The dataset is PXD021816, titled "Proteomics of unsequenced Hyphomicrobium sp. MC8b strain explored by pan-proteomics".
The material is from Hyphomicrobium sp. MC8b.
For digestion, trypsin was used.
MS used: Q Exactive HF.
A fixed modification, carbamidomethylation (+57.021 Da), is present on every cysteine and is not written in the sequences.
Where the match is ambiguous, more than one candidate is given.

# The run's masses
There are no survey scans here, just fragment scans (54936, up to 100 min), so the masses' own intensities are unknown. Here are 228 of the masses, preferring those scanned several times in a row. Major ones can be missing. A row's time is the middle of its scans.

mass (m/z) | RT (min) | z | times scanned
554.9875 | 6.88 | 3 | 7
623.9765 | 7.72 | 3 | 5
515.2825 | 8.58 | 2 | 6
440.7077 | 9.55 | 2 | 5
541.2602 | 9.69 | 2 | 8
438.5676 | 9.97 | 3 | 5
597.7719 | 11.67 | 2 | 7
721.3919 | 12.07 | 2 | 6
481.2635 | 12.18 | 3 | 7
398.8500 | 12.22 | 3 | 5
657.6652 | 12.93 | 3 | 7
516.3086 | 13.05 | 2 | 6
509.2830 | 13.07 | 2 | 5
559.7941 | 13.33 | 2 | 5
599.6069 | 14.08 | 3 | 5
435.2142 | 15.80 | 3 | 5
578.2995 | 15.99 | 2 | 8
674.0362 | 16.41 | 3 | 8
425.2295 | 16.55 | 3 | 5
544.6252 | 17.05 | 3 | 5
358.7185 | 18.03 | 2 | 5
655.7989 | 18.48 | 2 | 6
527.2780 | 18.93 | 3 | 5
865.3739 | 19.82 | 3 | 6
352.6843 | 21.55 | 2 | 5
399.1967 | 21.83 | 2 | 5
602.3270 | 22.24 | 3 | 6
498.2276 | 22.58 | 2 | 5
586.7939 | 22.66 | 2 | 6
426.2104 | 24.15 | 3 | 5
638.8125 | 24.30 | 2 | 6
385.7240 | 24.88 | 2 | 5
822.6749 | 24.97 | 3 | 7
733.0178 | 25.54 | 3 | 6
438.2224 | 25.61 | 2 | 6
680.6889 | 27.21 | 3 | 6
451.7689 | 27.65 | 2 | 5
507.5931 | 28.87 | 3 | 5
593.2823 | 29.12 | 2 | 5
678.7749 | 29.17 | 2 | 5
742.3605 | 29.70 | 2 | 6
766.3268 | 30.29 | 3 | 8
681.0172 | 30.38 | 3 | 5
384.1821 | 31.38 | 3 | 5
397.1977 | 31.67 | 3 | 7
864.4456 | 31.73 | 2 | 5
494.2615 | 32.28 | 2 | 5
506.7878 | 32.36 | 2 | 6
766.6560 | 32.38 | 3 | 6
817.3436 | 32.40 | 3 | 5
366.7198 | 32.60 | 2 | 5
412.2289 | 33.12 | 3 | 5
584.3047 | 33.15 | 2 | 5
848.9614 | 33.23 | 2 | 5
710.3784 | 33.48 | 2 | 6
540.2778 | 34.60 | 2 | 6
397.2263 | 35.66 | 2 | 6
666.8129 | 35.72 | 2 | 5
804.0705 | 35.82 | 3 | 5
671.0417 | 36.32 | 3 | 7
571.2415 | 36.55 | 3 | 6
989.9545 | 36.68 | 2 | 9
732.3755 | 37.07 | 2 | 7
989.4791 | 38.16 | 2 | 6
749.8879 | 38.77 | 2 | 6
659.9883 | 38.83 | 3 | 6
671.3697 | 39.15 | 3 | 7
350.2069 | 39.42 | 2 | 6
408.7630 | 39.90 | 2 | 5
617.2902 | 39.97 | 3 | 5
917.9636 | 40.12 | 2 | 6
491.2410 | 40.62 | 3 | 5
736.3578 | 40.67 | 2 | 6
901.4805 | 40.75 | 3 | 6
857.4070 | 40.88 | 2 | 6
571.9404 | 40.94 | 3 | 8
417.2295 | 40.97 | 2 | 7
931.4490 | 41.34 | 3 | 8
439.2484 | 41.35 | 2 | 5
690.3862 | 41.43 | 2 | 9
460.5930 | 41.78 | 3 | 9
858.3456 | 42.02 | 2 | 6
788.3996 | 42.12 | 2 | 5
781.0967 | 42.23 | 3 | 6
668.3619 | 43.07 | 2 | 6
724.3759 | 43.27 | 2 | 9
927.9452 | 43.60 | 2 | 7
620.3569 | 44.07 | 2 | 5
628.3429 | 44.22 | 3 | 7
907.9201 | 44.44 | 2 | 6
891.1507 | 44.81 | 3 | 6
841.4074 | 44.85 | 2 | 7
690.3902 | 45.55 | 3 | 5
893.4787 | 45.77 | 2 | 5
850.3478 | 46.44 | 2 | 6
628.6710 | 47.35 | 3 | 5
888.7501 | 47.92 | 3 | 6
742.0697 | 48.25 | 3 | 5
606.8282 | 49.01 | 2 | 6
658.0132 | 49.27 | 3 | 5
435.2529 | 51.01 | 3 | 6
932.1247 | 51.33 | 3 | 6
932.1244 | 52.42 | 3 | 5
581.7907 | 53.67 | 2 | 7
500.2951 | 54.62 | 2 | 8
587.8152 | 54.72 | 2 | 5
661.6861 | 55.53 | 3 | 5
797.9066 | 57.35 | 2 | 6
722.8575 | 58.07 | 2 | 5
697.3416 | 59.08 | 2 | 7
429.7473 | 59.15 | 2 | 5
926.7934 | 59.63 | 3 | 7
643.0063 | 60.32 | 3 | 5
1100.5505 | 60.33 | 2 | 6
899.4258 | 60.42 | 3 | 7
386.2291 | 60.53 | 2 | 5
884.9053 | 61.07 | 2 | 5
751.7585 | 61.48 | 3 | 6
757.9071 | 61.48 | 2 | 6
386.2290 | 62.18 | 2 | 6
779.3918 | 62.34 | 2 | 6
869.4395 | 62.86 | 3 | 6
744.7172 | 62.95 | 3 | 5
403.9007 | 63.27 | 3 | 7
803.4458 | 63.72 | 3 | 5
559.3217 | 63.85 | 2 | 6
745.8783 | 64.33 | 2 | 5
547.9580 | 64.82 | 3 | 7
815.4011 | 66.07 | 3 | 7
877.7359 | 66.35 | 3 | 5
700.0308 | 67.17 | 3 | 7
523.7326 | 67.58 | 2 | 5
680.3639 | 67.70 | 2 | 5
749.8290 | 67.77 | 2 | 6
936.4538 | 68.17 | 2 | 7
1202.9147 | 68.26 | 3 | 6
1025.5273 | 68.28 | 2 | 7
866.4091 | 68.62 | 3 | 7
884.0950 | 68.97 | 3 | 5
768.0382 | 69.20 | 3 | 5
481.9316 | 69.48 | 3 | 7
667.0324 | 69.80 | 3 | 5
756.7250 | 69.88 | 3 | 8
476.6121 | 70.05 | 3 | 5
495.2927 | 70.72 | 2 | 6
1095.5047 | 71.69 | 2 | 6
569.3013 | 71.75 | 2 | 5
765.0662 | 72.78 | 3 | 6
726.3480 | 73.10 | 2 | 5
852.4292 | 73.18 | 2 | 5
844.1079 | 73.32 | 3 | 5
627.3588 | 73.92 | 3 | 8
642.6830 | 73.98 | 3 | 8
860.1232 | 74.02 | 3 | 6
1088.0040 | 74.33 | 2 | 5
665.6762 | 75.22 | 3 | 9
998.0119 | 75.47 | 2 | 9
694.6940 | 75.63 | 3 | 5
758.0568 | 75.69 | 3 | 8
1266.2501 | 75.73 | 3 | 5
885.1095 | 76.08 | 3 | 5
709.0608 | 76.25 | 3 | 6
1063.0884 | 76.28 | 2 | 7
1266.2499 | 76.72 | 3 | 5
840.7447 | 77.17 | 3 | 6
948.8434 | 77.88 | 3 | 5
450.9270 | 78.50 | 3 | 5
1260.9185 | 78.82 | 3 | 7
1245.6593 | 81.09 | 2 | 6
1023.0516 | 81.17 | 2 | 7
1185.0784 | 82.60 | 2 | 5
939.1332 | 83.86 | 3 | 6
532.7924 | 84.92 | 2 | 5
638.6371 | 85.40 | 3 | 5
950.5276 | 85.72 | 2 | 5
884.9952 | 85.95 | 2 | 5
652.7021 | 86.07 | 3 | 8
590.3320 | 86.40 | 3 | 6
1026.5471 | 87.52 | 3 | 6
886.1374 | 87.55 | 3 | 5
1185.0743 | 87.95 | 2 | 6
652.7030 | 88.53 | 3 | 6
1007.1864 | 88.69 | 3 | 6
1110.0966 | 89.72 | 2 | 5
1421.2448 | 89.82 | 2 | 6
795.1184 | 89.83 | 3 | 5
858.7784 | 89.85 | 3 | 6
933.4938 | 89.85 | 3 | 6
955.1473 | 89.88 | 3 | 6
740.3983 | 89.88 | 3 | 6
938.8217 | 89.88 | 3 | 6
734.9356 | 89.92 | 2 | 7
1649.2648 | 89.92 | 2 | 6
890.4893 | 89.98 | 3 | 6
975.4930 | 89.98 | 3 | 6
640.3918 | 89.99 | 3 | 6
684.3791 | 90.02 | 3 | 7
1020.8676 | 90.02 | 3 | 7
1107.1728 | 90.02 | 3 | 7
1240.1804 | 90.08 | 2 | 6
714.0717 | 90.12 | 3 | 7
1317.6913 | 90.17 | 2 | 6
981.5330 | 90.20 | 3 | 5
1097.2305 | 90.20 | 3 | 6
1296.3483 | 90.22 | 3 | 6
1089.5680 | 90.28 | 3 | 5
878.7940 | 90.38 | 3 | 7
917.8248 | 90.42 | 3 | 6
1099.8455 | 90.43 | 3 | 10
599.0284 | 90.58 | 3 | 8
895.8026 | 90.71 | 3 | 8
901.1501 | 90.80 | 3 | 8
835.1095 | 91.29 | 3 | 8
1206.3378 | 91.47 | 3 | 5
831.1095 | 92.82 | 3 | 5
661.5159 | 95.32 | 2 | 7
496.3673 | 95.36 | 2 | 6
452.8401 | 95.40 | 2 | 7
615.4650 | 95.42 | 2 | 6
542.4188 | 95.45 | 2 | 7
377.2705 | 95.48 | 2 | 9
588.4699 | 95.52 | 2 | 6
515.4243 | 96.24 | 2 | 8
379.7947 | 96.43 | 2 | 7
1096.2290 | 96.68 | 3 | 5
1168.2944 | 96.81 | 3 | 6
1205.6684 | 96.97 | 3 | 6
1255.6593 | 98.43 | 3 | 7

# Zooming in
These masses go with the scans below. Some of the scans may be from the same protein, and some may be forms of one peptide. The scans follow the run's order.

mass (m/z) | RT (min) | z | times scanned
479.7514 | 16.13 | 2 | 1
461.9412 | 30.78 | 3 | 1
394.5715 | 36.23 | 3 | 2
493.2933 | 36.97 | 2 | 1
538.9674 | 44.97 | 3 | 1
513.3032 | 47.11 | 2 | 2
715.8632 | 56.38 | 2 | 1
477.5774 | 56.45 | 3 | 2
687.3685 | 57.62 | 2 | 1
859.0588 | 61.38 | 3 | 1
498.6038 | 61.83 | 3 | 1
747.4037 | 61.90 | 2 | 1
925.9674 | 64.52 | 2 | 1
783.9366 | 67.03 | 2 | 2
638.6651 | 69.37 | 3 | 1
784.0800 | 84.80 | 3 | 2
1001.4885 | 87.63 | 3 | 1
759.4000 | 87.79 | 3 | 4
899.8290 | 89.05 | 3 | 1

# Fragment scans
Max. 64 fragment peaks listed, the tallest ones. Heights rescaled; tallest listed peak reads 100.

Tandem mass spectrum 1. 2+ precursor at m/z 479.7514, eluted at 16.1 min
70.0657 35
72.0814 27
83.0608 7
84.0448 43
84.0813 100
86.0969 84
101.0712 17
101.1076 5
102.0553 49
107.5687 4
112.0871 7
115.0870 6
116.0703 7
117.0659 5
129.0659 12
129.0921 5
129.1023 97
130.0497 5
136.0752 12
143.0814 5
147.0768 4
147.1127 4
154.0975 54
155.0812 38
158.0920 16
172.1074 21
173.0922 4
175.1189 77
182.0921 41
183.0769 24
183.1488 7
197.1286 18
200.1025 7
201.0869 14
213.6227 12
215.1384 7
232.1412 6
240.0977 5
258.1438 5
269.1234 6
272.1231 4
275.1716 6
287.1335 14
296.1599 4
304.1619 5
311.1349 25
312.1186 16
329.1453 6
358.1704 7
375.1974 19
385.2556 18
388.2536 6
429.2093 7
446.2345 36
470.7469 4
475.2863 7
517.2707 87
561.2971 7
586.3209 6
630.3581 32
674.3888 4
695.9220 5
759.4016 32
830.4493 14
Ions assigned: y1 (175.1189), y2 (304.1619), y3 (375.1974), y4 (446.2345), y5 (517.2707), y6 (630.3581), y7 (759.4016), y8 (830.4493), b2 (200.1025), b3 (329.1453), y1-NH3 (158.0920), y2-NH3 (287.1335), y3-NH3 (358.1704), y4-NH3 (429.2093), b2-H2O (182.0921), b2-NH3 (183.0769), b3-H2O (311.1349), b3-NH3 (312.1186), a1 (101.0712), a2 (172.1074), precursor-H2O++ (470.7469), int. AA-CO (115.0870), int. AA (143.0814), int. AE-CO (173.0922), int. AE (201.0869), int. AAE (272.1231), imm(E-H2O) (84.0448), imm(L/I) (86.0969), imm(E) (102.0553), imm(R-NH3) (112.0871)
Assignment: QAEIAAAER [99%]
Protein: Amino acid transporter (SAMN04488557_2707, A0A1I7NQ30, Hyphomicrobium facile)

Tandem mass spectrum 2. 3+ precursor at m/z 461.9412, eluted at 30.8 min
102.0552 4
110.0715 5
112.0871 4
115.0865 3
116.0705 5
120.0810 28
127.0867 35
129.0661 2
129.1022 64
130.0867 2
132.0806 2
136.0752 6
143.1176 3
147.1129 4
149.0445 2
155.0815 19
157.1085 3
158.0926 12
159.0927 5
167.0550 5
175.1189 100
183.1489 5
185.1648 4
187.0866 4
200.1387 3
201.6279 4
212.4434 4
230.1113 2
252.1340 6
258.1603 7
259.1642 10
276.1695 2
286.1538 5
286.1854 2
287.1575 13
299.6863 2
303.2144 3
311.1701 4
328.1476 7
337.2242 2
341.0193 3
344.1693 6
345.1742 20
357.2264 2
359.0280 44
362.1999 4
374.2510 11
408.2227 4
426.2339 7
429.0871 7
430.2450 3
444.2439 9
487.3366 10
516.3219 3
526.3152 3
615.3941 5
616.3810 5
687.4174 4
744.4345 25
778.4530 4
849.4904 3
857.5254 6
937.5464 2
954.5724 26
Ions assigned: y1 (175.1189), y2 (303.2144), y3 (374.2510), y4 (487.3366), y5 (616.3810), y6 (687.4174), y7 (744.4345), y8 (857.5254), y9 (954.5724), y10++ (526.3152), b2 (276.1695), b4 (430.2450), y1-H2O (157.1085), y1-NH3 (158.0926), y2-NH3 (286.1854), y3-NH3 (357.2264), y5-H2O++ (299.6863), y9-NH3 (937.5464), b2-H2O (258.1603), int. GP-CO (127.0867), int. GA (129.0661), int. GP (155.0815), int. AK (200.1387), int. GPP (252.1340), imm(E) (102.0552), imm(R-NH3) (112.0871), imm(F) (120.0810)
Assignment: FKGPPIGAEIAKR [98%]
Protein: Amino acid transporter (SAMN04488557_2707, A0A1I7NQ30, Hyphomicrobium facile)

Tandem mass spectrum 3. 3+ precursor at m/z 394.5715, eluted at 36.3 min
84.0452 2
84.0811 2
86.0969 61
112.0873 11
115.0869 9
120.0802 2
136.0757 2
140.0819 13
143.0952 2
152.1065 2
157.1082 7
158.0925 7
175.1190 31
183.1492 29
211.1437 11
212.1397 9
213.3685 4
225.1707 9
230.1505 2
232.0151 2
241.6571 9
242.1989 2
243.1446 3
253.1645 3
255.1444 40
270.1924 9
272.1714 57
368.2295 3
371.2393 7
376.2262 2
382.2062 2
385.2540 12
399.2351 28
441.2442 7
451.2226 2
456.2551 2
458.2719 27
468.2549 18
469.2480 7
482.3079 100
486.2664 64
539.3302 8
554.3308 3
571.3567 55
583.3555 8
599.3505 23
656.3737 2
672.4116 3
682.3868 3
Ions assigned: y1 (175.1190), y2 (272.1714), y3 (385.2540), y4 (482.3079), y4++ (241.6571), y5 (583.3555), b2 (270.1924), b3 (399.2351), b4 (486.2664), b5 (599.3505), y1-H2O (157.1082), y1-NH3 (158.0925), y2-NH3 (255.1444), y3-NH3 (368.2295), b2-NH3 (253.1645), b3-NH3 (382.2062), b4-H2O (468.2549), b6-H2O (682.3868), a2 (242.1989), a3 (371.2393), a4 (458.2719), a5 (571.3567), int. PL-CO (183.1492), int. PL (211.1437), imm(E-H2O) (84.0452), imm(L/I) (86.0969), imm(R-NH3) (112.0873)
Assignment: RLESITPLPR [99%]
Protein: Two-component response regulator (HYPDE_37073, N0BF77, Hyphomicrobium denitrificans)

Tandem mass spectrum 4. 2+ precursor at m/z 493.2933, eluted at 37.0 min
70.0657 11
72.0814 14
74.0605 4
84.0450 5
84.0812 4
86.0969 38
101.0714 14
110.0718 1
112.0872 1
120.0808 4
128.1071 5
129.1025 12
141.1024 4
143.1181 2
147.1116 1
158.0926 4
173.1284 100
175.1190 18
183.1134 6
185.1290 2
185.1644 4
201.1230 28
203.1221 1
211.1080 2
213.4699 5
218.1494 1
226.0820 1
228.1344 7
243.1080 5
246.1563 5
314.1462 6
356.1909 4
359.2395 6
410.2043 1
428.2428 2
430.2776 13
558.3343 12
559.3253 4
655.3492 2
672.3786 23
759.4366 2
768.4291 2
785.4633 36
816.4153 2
Ions assigned: y1 (175.1190), y2 (246.1563), y3 (359.2395), y4 (430.2776), y5 (558.3343), y6 (672.3786), y7 (785.4633), b2 (201.1230), y1-NH3 (158.0926), y6-NH3 (655.3492), y7-NH3 (768.4291), b2-H2O (183.1134), a1 (74.0605), a2 (173.1284), int. AL (185.1290), int. LN (228.1344), int. NQ (243.1080), int. NQA (314.1462), int. LNQ (356.1909), imm(V) (72.0814), imm(Q-NH3) (84.0450), imm(L/I) (86.0969), imm(Q) (101.0714), imm(R-NH3) (112.0872)
Assignment: TVLNQALAR [99%]
Protein: DNA-binding transcriptional regulator NtrC (ntrC, A0A1I7NWL1, Hyphomicrobium facile)

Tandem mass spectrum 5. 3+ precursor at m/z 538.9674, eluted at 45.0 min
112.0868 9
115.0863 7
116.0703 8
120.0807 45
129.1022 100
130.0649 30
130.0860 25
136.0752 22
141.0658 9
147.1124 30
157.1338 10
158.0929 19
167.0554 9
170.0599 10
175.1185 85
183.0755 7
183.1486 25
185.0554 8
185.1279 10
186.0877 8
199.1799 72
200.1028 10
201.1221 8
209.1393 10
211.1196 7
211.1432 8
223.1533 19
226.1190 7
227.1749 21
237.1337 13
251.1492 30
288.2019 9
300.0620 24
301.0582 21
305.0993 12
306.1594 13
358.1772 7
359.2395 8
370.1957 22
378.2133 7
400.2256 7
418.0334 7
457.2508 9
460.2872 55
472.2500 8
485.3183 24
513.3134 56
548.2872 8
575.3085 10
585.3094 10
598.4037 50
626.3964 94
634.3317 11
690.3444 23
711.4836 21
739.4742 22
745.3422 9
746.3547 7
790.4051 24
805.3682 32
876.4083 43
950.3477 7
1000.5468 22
Ions assigned: y1 (175.1185), y2 (288.2019), y3 (359.2395), y4 (460.2872), y5 (575.3085), y6 (690.3444), y7 (805.3682), y8 (876.4083), b4 (400.2256), b5 (513.3134), b6 (626.3964), b7 (739.4742), y1-NH3 (158.0929), a5 (485.3183), a6 (598.4037), a7 (711.4836), imm(R-NH3) (112.0868)
Assignment: AR(me)GTILIADDDTAIR [80%]
Protein: DNA-binding transcriptional regulator NtrC (ntrC, A0A1I7NWL1, Hyphomicrobium facile), if the peptide is right

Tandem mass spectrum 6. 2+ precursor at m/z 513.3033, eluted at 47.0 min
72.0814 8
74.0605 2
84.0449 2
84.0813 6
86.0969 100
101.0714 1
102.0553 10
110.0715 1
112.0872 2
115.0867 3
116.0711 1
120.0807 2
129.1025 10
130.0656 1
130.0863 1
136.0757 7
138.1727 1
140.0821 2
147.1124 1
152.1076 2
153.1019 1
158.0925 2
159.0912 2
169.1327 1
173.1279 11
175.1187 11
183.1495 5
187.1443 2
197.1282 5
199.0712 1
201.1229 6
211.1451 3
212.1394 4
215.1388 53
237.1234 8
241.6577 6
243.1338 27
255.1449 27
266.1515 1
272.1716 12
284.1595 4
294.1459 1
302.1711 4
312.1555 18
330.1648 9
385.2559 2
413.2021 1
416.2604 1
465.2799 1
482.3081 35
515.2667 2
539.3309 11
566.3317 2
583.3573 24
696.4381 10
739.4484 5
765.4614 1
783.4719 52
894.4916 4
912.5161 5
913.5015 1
Compared with scan 3, the neutral mass is about 156.10 Da lighter. The peaks in common include that scan's y1, y2, y3, y4, y4++ and y5. Moved by the same mass: scan 3's b3 to 243.1338 (b2 here), b4 to 330.1648 (b3 here).
Ions assigned: y1 (175.1187), y2 (272.1716), y3 (385.2559), y4 (482.3081), y4++ (241.6577), y5 (583.3573), y6 (696.4381), y7 (783.4719), y8 (912.5161), b2 (243.1338), b3 (330.1648), y1-NH3 (158.0925), y2-NH3 (255.1449), y4-NH3 (465.2799), y5-NH3 (566.3317), y7-H2O (765.4614), b3-H2O (312.1555), a2 (215.1388), a3 (302.1711), int. SI-CO (173.1279), int. PL-CO (183.1495), int. SI (201.1229), int. PL (211.1451), imm(T) (74.0605), imm(E-H2O) (84.0449), imm(L/I) (86.0969), imm(E) (102.0553), imm(R-NH3) (112.0872)
Assignment: LESITPLPR [99%]
Protein: Two-component response regulator (HYPDE_37073, N0BF77, Hyphomicrobium denitrificans)

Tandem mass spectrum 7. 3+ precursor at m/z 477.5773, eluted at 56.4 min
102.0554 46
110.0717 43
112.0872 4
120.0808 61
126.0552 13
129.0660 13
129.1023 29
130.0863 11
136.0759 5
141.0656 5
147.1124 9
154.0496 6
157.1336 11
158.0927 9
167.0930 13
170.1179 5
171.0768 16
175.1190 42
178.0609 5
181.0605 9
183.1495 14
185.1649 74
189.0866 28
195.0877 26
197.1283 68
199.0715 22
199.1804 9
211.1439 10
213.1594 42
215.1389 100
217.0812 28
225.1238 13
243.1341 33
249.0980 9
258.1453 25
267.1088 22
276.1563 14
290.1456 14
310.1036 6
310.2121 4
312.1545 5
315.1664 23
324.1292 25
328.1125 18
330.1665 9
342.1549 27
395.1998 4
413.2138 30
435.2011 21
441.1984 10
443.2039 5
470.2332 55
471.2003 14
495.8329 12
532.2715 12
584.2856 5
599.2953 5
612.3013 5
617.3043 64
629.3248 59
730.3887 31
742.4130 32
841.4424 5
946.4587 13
Ions assigned: y1 (147.1124), y2 (276.1563), y3 (413.2138), y4 (470.2332), y5 (617.3043), y6 (730.3887), y8 (946.4587), b2 (243.1341), y1-H2O (129.1023), y1-NH3 (130.0863), y2-H2O (258.1453), y3-H2O (395.1998), y5-H2O (599.2953), b2-H2O (225.1238), a1 (102.0554), a2 (215.1389), int. IES-H2O (312.1545), int. GHE (324.1292), int. IES (330.1665), int. FGH (342.1549), int. FGHE (471.2003), imm(H) (110.0717), imm(F) (120.0808)
Assignment: ELIESELFGHEK [99%]
Protein: DNA-binding transcriptional regulator NtrC (ntrC, A0A1I7NWL1, Hyphomicrobium facile)

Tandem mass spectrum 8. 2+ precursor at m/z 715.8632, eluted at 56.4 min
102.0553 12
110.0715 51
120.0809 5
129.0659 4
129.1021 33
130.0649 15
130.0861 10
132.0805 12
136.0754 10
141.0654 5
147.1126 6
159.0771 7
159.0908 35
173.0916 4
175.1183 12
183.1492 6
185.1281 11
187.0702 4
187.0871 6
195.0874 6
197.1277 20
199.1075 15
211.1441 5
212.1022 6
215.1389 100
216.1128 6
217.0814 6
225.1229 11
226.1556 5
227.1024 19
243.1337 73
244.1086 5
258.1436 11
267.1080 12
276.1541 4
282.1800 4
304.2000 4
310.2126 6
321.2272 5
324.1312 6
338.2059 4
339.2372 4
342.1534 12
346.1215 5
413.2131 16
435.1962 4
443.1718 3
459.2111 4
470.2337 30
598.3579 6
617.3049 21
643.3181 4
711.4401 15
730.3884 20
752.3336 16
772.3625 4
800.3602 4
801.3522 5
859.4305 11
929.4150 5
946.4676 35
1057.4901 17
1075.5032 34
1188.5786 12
The same neutral mass as scan 7, in a different charge state and at about the same time. The peaks in common include scan 7's b2, y1, y2, y3, y4, y5, y6 and y8.
Ions assigned: y1 (147.1126), y2 (276.1541), y3 (413.2131), y4 (470.2337), y5 (617.3049), y6 (730.3884), y7 (859.4305), y8 (946.4676), y9 (1075.5032), y10 (1188.5786), b2 (243.1337), y1-H2O (129.1021), y1-NH3 (130.0861), y2-H2O (258.1436), y9-H2O (1057.4901), b2-H2O (225.1229), b3-H2O (338.2059), a1 (102.0553), a2 (215.1389), int. GH (195.0874), int. ES (217.0814), int. HE (267.1080), int. GHE (324.1312), int. FGH (342.1534), int. ESE (346.1215), int. IESE (459.2111), imm(H) (110.0715), imm(F) (120.0809)
Assignment: ELIESELFGHEK [99%]
Protein: DNA-binding transcriptional regulator NtrC (ntrC, A0A1I7NWL1, Hyphomicrobium facile)

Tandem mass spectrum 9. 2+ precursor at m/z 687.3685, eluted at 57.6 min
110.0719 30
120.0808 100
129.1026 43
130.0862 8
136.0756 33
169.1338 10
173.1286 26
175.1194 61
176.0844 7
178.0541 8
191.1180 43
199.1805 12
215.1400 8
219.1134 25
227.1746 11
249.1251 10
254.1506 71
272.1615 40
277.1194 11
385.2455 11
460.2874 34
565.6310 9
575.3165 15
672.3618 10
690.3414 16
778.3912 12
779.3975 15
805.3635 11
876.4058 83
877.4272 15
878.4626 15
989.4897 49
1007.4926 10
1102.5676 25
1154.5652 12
Ions assigned: y1 (175.1194), y4 (460.2874), y5 (575.3165), y6 (690.3414), y7 (805.3635), y8 (876.4058), y9 (989.4897), y10 (1102.5676), b3 (272.1615), b4 (385.2455), b3-H2O (254.1506), int. IL-CO (199.1805), int. TI (215.1400), int. IL (227.1746)
Assignment: GTILIADDDTAIR [99%]
Protein: DNA-binding transcriptional regulator NtrC (ntrC, A0A1I7NWL1, Hyphomicrobium facile)

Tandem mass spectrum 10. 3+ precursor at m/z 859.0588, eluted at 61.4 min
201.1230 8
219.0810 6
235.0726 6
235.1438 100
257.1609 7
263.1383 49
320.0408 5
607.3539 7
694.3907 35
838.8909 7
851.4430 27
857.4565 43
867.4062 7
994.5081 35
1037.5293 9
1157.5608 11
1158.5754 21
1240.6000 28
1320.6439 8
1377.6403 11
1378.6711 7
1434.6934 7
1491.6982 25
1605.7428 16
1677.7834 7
Ions assigned: y5 (607.3539), y6 (694.3907), y7 (857.4565), y8 (994.5081), y9 (1157.5608), y10 (1320.6439), y11 (1377.6403), y12 (1434.6934), y13 (1491.6982), y14 (1605.7428), y15++ (838.8909), b2 (263.1383), y2-NH3 (257.1609), a2 (235.1438), int. IS (201.1230), int. SM (219.0810)
Assignment: YVISMGSCANGGGYYHYSYAVVR isolated at M+1 [99%]
Protein: NADH-quinone oxidoreductase subunit B (nuoB, A0A1I7NG81, Hyphomicrobium facile)

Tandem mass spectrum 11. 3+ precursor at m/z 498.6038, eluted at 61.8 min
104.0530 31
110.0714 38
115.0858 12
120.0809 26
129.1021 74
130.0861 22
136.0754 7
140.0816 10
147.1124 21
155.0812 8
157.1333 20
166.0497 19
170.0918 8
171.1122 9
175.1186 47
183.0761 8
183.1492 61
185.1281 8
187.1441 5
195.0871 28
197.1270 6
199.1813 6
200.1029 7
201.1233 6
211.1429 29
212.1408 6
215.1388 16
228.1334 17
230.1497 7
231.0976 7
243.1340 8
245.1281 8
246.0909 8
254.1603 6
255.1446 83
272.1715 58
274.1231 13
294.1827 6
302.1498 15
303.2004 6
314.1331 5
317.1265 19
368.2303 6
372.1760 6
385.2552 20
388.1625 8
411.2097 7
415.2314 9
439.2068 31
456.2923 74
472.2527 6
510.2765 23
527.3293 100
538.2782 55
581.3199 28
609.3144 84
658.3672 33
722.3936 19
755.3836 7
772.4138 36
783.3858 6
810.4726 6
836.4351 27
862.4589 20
Ions assigned: y1 (175.1186), y2 (272.1715), y3 (385.2552), y4 (456.2923), y5 (527.3293), y6 (658.3672), y7 (772.4138), b2 (195.0871), b4 (439.2068), b5 (538.2782), b6 (609.3144), b7 (722.3936), b8 (836.4351), y2-H2O (254.1603), y2-NH3 (255.1446), y3-NH3 (368.2303), y7-NH3 (755.3836), a6 (581.3199), int. GP (155.0812), int. AI-CO (157.1333), int. VA (171.1122), int. IP-CO (183.1492), int. AI (185.1281), int. IP (211.1429), int. IN (228.1334), int. PF (245.1281), int. NM (246.0909), int. MAA (274.1231), int. GPF (302.1498), int. NMA (317.1265), int. NMAA (388.1625), int. PFVA (415.2314), imm(M) (104.0530), imm(H) (110.0714), imm(F) (120.0809)
Assignment: HGPFVAINMAAIPR [90%]
Protein: DNA-binding transcriptional regulator NtrC (ntrC, A0A1I7NWL1, Hyphomicrobium facile)

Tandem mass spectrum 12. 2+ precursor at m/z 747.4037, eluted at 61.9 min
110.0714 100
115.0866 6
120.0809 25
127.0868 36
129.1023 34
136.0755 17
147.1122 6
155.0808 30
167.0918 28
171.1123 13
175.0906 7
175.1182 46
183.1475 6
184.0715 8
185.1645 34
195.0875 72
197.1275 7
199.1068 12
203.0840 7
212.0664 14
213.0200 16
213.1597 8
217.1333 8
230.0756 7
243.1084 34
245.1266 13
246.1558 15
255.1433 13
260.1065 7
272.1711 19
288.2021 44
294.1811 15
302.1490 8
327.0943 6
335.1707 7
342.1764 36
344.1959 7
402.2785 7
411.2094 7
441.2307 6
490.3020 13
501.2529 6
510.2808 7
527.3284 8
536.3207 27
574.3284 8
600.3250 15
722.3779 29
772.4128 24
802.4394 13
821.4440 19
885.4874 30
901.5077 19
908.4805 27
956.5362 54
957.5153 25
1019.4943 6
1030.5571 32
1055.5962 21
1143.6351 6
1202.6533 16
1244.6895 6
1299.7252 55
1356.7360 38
Same neutral mass as scan 11, at another charge and at about the same time. The peaks in common include scan 11's b2, y1, y2, y5 and y7.
Ions assigned: y1 (175.1182), y2 (272.1711), y5 (527.3284), y7 (772.4128), y8 (885.4874), y9 (956.5362), y10 (1055.5962), y11 (1202.6533), y12 (1299.7252), y13 (1356.7360), b2 (195.0875), y2-NH3 (255.1433), a2 (167.0918), int. GP-CO (127.0868), int. GP (155.0808), int. VA (171.1123), int. MA-CO (175.0906), int. MA (203.0840), int. PF-CO (217.1333), int. PF (245.1266), int. GPF (302.1490), int. PFV (344.1959), imm(H) (110.0714), imm(F) (120.0809)
Assignment: HGPFVAINMAAIPR [99%]
Protein: DNA-binding transcriptional regulator NtrC (ntrC, A0A1I7NWL1, Hyphomicrobium facile)

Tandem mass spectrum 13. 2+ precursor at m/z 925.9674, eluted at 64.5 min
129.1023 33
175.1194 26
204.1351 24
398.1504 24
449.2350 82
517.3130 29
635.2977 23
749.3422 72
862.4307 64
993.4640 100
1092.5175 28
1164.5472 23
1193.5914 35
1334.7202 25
Ions assigned: y2 (204.1351), y5 (449.2350), y7 (635.2977), y8 (749.3422), y9 (862.4307), y10 (993.4640), y11 (1092.5175), y12 (1193.5914), y1-H2O (129.1023)
Assignment: LTQSDLTVMINGESGTGK [90%]
Protein: DNA-binding transcriptional regulator NtrC (ntrC, A0A1I7NWL1, Hyphomicrobium facile)

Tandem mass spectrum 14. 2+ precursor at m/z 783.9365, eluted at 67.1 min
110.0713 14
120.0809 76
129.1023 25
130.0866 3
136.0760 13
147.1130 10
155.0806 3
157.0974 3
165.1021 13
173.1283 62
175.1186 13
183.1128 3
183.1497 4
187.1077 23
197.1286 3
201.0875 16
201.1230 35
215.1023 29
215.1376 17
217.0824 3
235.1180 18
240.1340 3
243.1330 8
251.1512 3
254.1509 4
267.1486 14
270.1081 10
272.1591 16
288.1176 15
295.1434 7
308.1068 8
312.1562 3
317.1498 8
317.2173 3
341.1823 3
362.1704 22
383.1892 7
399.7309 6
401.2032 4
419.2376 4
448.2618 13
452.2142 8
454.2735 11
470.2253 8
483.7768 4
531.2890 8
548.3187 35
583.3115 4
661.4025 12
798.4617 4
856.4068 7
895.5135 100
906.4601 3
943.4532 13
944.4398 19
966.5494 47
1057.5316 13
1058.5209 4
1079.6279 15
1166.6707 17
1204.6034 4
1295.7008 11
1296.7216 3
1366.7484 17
Ions assigned: y1 (175.1186), y4 (548.3187), y5 (661.4025), y6 (798.4617), y7 (895.5135), y7++ (448.2618), y8 (966.5494), y8++ (483.7768), y9 (1079.6279), y10 (1166.6707), y11 (1295.7008), y12 (1366.7484), b2 (201.1230), b3 (272.1591), b4 (401.2032), b9 (906.4601), y4-NH3 (531.2890), b2-H2O (183.1128), b3-H2O (254.1509), b4-H2O (383.1892), b5-H2O (470.2253), b6-H2O (583.3115), a2 (173.1283), int. AE (201.0875), int. ES (217.0824), int. PH (235.1180), int. HL (251.1512), int. AES-H2O (270.1081), int. AES (288.1176), int. IAPH (419.2376), imm(H) (110.0713), imm(Y) (136.0760)
Assignment: SIAESIAPHLPYLR [99%]
Protein: Two-component response regulator (HYPDE_37073, N0BF77, Hyphomicrobium denitrificans)

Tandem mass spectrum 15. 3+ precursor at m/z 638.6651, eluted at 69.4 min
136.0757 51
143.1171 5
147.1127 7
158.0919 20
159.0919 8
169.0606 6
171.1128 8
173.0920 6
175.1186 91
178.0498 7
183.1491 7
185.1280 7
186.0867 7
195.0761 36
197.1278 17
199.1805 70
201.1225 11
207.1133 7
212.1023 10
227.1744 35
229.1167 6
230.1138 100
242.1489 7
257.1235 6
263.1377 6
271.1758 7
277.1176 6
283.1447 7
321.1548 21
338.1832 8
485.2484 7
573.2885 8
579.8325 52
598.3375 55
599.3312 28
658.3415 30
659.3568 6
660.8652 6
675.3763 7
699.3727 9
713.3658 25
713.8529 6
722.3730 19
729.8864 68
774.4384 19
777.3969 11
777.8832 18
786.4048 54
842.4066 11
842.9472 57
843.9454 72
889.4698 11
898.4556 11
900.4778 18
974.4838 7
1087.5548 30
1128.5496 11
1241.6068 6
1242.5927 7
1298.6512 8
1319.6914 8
Ions assigned: y1 (175.1186), y2 (338.1832), y3 (485.2484), y4 (598.3375), y5 (713.3658), y6 (842.4066), y8++ (573.2885), y10++ (658.3415), y11++ (722.3730), y12++ (786.4048), y13++ (842.9472), b2 (230.1138), y1-NH3 (158.0919), y2-NH3 (321.1548), y8-NH3 (1128.5496), y11-NH3++ (713.8529), y12-H2O++ (777.3969), y12-NH3++ (777.8832), y14-NH3++ (898.4556), b2-H2O (212.1023), b11-H2O (1298.6512), int. GL-CO (143.1171), int. GL (171.1128), int. QG (186.0867), int. DL-CO (201.1225), int. DL (229.1167), int. QI (242.1489), int. QQ (257.1235), imm(Y) (136.0757)
Assignment: TQIQQGLFREDLFYR [99%]
Protein: DNA-binding transcriptional regulator NtrC (ntrC, A0A1I7NWL1, Hyphomicrobium facile)

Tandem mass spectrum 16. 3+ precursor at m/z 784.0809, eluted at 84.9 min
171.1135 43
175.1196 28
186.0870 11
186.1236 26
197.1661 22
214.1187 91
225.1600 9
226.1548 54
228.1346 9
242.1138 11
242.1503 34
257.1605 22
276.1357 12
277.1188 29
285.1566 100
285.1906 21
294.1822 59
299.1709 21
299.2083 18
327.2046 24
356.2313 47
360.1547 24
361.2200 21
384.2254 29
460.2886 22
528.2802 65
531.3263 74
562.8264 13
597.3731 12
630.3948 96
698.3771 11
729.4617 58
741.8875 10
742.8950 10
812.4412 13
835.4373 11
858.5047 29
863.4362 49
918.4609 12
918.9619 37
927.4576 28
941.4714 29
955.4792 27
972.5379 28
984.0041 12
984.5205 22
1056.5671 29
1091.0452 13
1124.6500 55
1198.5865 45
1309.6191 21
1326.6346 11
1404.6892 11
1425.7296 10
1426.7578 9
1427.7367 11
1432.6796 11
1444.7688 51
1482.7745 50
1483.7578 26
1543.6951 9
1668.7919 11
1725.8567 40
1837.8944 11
Ions assigned: y1 (175.1196), y3 (361.2200), y4 (460.2886), y5 (531.3263), y6 (630.3948), y7 (729.4617), y8 (858.5047), y13 (1444.7688), b3 (276.1357), y5-H2O++ (257.1605), y7-H2O++ (356.2313), y13-H2O (1426.7578), int. PFD (360.1547)
Assignment: GAFEYLPKPFDLNEVVAVVSR [90%]
Protein: DNA-binding transcriptional regulator NtrC (ntrC, A0A1I7NWL1, Hyphomicrobium facile)
Another precursor seems to contribute: AIGGVVQGWGGEDVRLLDAYFK (3+, m/z 784.08): b3 (242.1503), y2 (294.1822), b4 (299.1709), y4 (528.2802), y9 (1124.6500), y15 (1725.8567)

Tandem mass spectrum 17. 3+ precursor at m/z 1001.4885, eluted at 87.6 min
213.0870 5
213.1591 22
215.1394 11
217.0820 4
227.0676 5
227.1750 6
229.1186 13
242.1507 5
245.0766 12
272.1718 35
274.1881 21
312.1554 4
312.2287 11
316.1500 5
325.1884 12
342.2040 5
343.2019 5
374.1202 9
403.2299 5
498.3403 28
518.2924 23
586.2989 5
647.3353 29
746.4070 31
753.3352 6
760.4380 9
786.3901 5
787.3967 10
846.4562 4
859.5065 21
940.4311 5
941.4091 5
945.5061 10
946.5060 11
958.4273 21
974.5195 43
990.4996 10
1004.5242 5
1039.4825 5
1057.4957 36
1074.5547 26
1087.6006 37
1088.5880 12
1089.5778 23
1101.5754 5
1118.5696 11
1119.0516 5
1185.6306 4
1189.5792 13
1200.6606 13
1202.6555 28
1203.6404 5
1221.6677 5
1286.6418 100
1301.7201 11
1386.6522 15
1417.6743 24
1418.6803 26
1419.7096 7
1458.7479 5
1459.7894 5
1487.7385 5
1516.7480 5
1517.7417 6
Ions assigned: y2 (272.1718), y4 (498.3403), y6 (760.4380), y8 (945.5061), y9 (1074.5547), y10 (1189.5792), y11 (1286.6418), y12 (1417.6743), y13 (1516.7480), b9 (958.4273), b10 (1057.4957), b13 (1386.6522), y10-H2O++ (586.2989), b9-NH3 (941.4091), b10-H2O (1039.4825), int. VVI (312.2287), int. TDV (316.1500), int. DLI (342.2040), y8 isotope (946.5060), y12 isotope (1418.6803), y13 isotope (1517.7417)
Assignment: WVSQGEGDVVITDVVMPDENAFDLIPR isolated at M+1 [90%]
Protein: DNA-binding transcriptional regulator NtrC (ntrC, A0A1I7NWL1, Hyphomicrobium facile)

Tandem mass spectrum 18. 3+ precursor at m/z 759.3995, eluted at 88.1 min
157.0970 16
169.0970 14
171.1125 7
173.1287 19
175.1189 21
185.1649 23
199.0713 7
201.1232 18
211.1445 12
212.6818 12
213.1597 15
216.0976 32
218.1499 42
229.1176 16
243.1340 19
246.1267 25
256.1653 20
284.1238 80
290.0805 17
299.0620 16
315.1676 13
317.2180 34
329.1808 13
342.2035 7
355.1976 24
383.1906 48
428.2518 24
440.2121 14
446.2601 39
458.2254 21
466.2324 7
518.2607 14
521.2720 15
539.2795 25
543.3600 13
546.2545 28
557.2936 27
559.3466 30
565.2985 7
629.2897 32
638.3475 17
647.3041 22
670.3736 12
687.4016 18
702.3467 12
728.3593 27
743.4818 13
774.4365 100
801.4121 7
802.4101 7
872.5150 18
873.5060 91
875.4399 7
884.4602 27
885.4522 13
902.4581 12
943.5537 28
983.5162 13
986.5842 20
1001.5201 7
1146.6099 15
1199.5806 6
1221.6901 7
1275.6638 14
Ions assigned: none made
Assignment: none found

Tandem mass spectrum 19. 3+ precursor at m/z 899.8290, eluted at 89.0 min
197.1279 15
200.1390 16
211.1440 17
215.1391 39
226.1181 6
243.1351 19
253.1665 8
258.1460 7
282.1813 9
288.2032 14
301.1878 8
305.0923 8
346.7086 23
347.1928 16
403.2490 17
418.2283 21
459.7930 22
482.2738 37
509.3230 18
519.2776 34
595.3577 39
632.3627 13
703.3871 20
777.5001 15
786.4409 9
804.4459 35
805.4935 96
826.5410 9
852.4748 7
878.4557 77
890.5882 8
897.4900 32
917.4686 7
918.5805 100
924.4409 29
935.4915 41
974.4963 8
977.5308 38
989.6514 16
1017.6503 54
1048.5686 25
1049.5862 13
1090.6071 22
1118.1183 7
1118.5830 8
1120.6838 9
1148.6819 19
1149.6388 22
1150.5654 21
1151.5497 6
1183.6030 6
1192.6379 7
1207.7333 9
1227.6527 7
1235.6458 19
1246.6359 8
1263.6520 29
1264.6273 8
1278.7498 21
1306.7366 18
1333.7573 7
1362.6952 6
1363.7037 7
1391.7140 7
Ions assigned: y3 (347.1928), y4 (418.2283), y5 (519.2776), y6 (632.3627), y7 (703.3871), y8 (804.4459), y9 (935.4915), y10 (1048.5686), y11 (1149.6388), y12 (1263.6520), y13 (1391.7140), b4 (482.2738), b5 (595.3577), b6++ (346.7086), b7 (805.4935), b7++ (403.2490), b8 (918.5805), b8++ (459.7930), b9 (1017.6503), b9++ (509.3230), b10 (1148.6819), b12 (1306.7366), y2-H2O (258.1460), y8-H2O (786.4409), y9-H2O (917.4686), y12-NH3 (1246.6359), b2-NH3 (253.1665), a7 (777.5001), a8 (890.5882), a9 (989.6514), int. TL-H2O (197.1279), int. LP (211.1440), int. TL (215.1391)
Assignment: LRPDLPIIVMSAQNTLMTALTAAEK [99%]
Protein: DNA-binding transcriptional regulator NtrC (ntrC, A0A1I7NWL1, Hyphomicrobium facile)

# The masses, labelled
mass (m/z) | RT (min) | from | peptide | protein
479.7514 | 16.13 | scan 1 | QAEIAAAER | Amino acid transporter (A0A1I7NQ30)
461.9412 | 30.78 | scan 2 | FKGPPIGAEIAKR | Amino acid transporter (A0A1I7NQ30)
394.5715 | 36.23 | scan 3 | RLESITPLPR | Two-component response regulator (N0BF77)
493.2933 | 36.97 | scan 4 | TVLNQALAR | ntrC
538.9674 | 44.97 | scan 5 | AR(me)GTILIADDDTAIR (uncertain) | ntrC, if the peptide is right
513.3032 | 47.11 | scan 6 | LESITPLPR | Two-component response regulator (N0BF77)
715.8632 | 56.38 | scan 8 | ELIESELFGHEK | ntrC
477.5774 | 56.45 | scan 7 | ELIESELFGHEK | ntrC
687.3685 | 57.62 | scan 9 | GTILIADDDTAIR | ntrC
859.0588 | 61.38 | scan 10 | YVISMGSCANGGGYYHYSYAVVR isolated at M+1 | nuoB
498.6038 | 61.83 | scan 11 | HGPFVAINMAAIPR | ntrC
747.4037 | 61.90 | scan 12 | HGPFVAINMAAIPR | ntrC
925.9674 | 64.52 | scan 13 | LTQSDLTVMINGESGTGK | ntrC
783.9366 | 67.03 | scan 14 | SIAESIAPHLPYLR | Two-component response regulator (N0BF77)
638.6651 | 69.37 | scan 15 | TQIQQGLFREDLFYR | ntrC
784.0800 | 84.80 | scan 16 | GAFEYLPKPFDLNEVVAVVSR | ntrC
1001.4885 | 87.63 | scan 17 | WVSQGEGDVVITDVVMPDENAFDLIPR isolated at M+1 | ntrC
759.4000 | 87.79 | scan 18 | unknown | -
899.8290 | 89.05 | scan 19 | LRPDLPIIVMSAQNTLMTALTAAEK | ntrC

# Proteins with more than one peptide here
- Scans 1 and 2: 2 peptides of Amino acid transporter (SAMN04488557_2707, A0A1I7NQ30, Hyphomicrobium facile). These scans cover residues 501-522 of its 528 residues.
- Scans 3, 6 and 14: 3 peptides of Two-component response regulator (HYPDE_37073, N0BF77, Hyphomicrobium denitrificans). These scans cover residues 2-15 and 87-96 of its 268 residues.
- Scans 4, 7, 8, 9, 11, 12, 13, 15, 16, 17 and 19: 9 peptides of DNA-binding transcriptional regulator NtrC (ntrC, A0A1I7NWL1, Hyphomicrobium facile). These scans cover residues 4-25, 42-68, 72-117, 157-174, 189-214 and 286-300 of its 481 residues. Scan 5 may belong here too.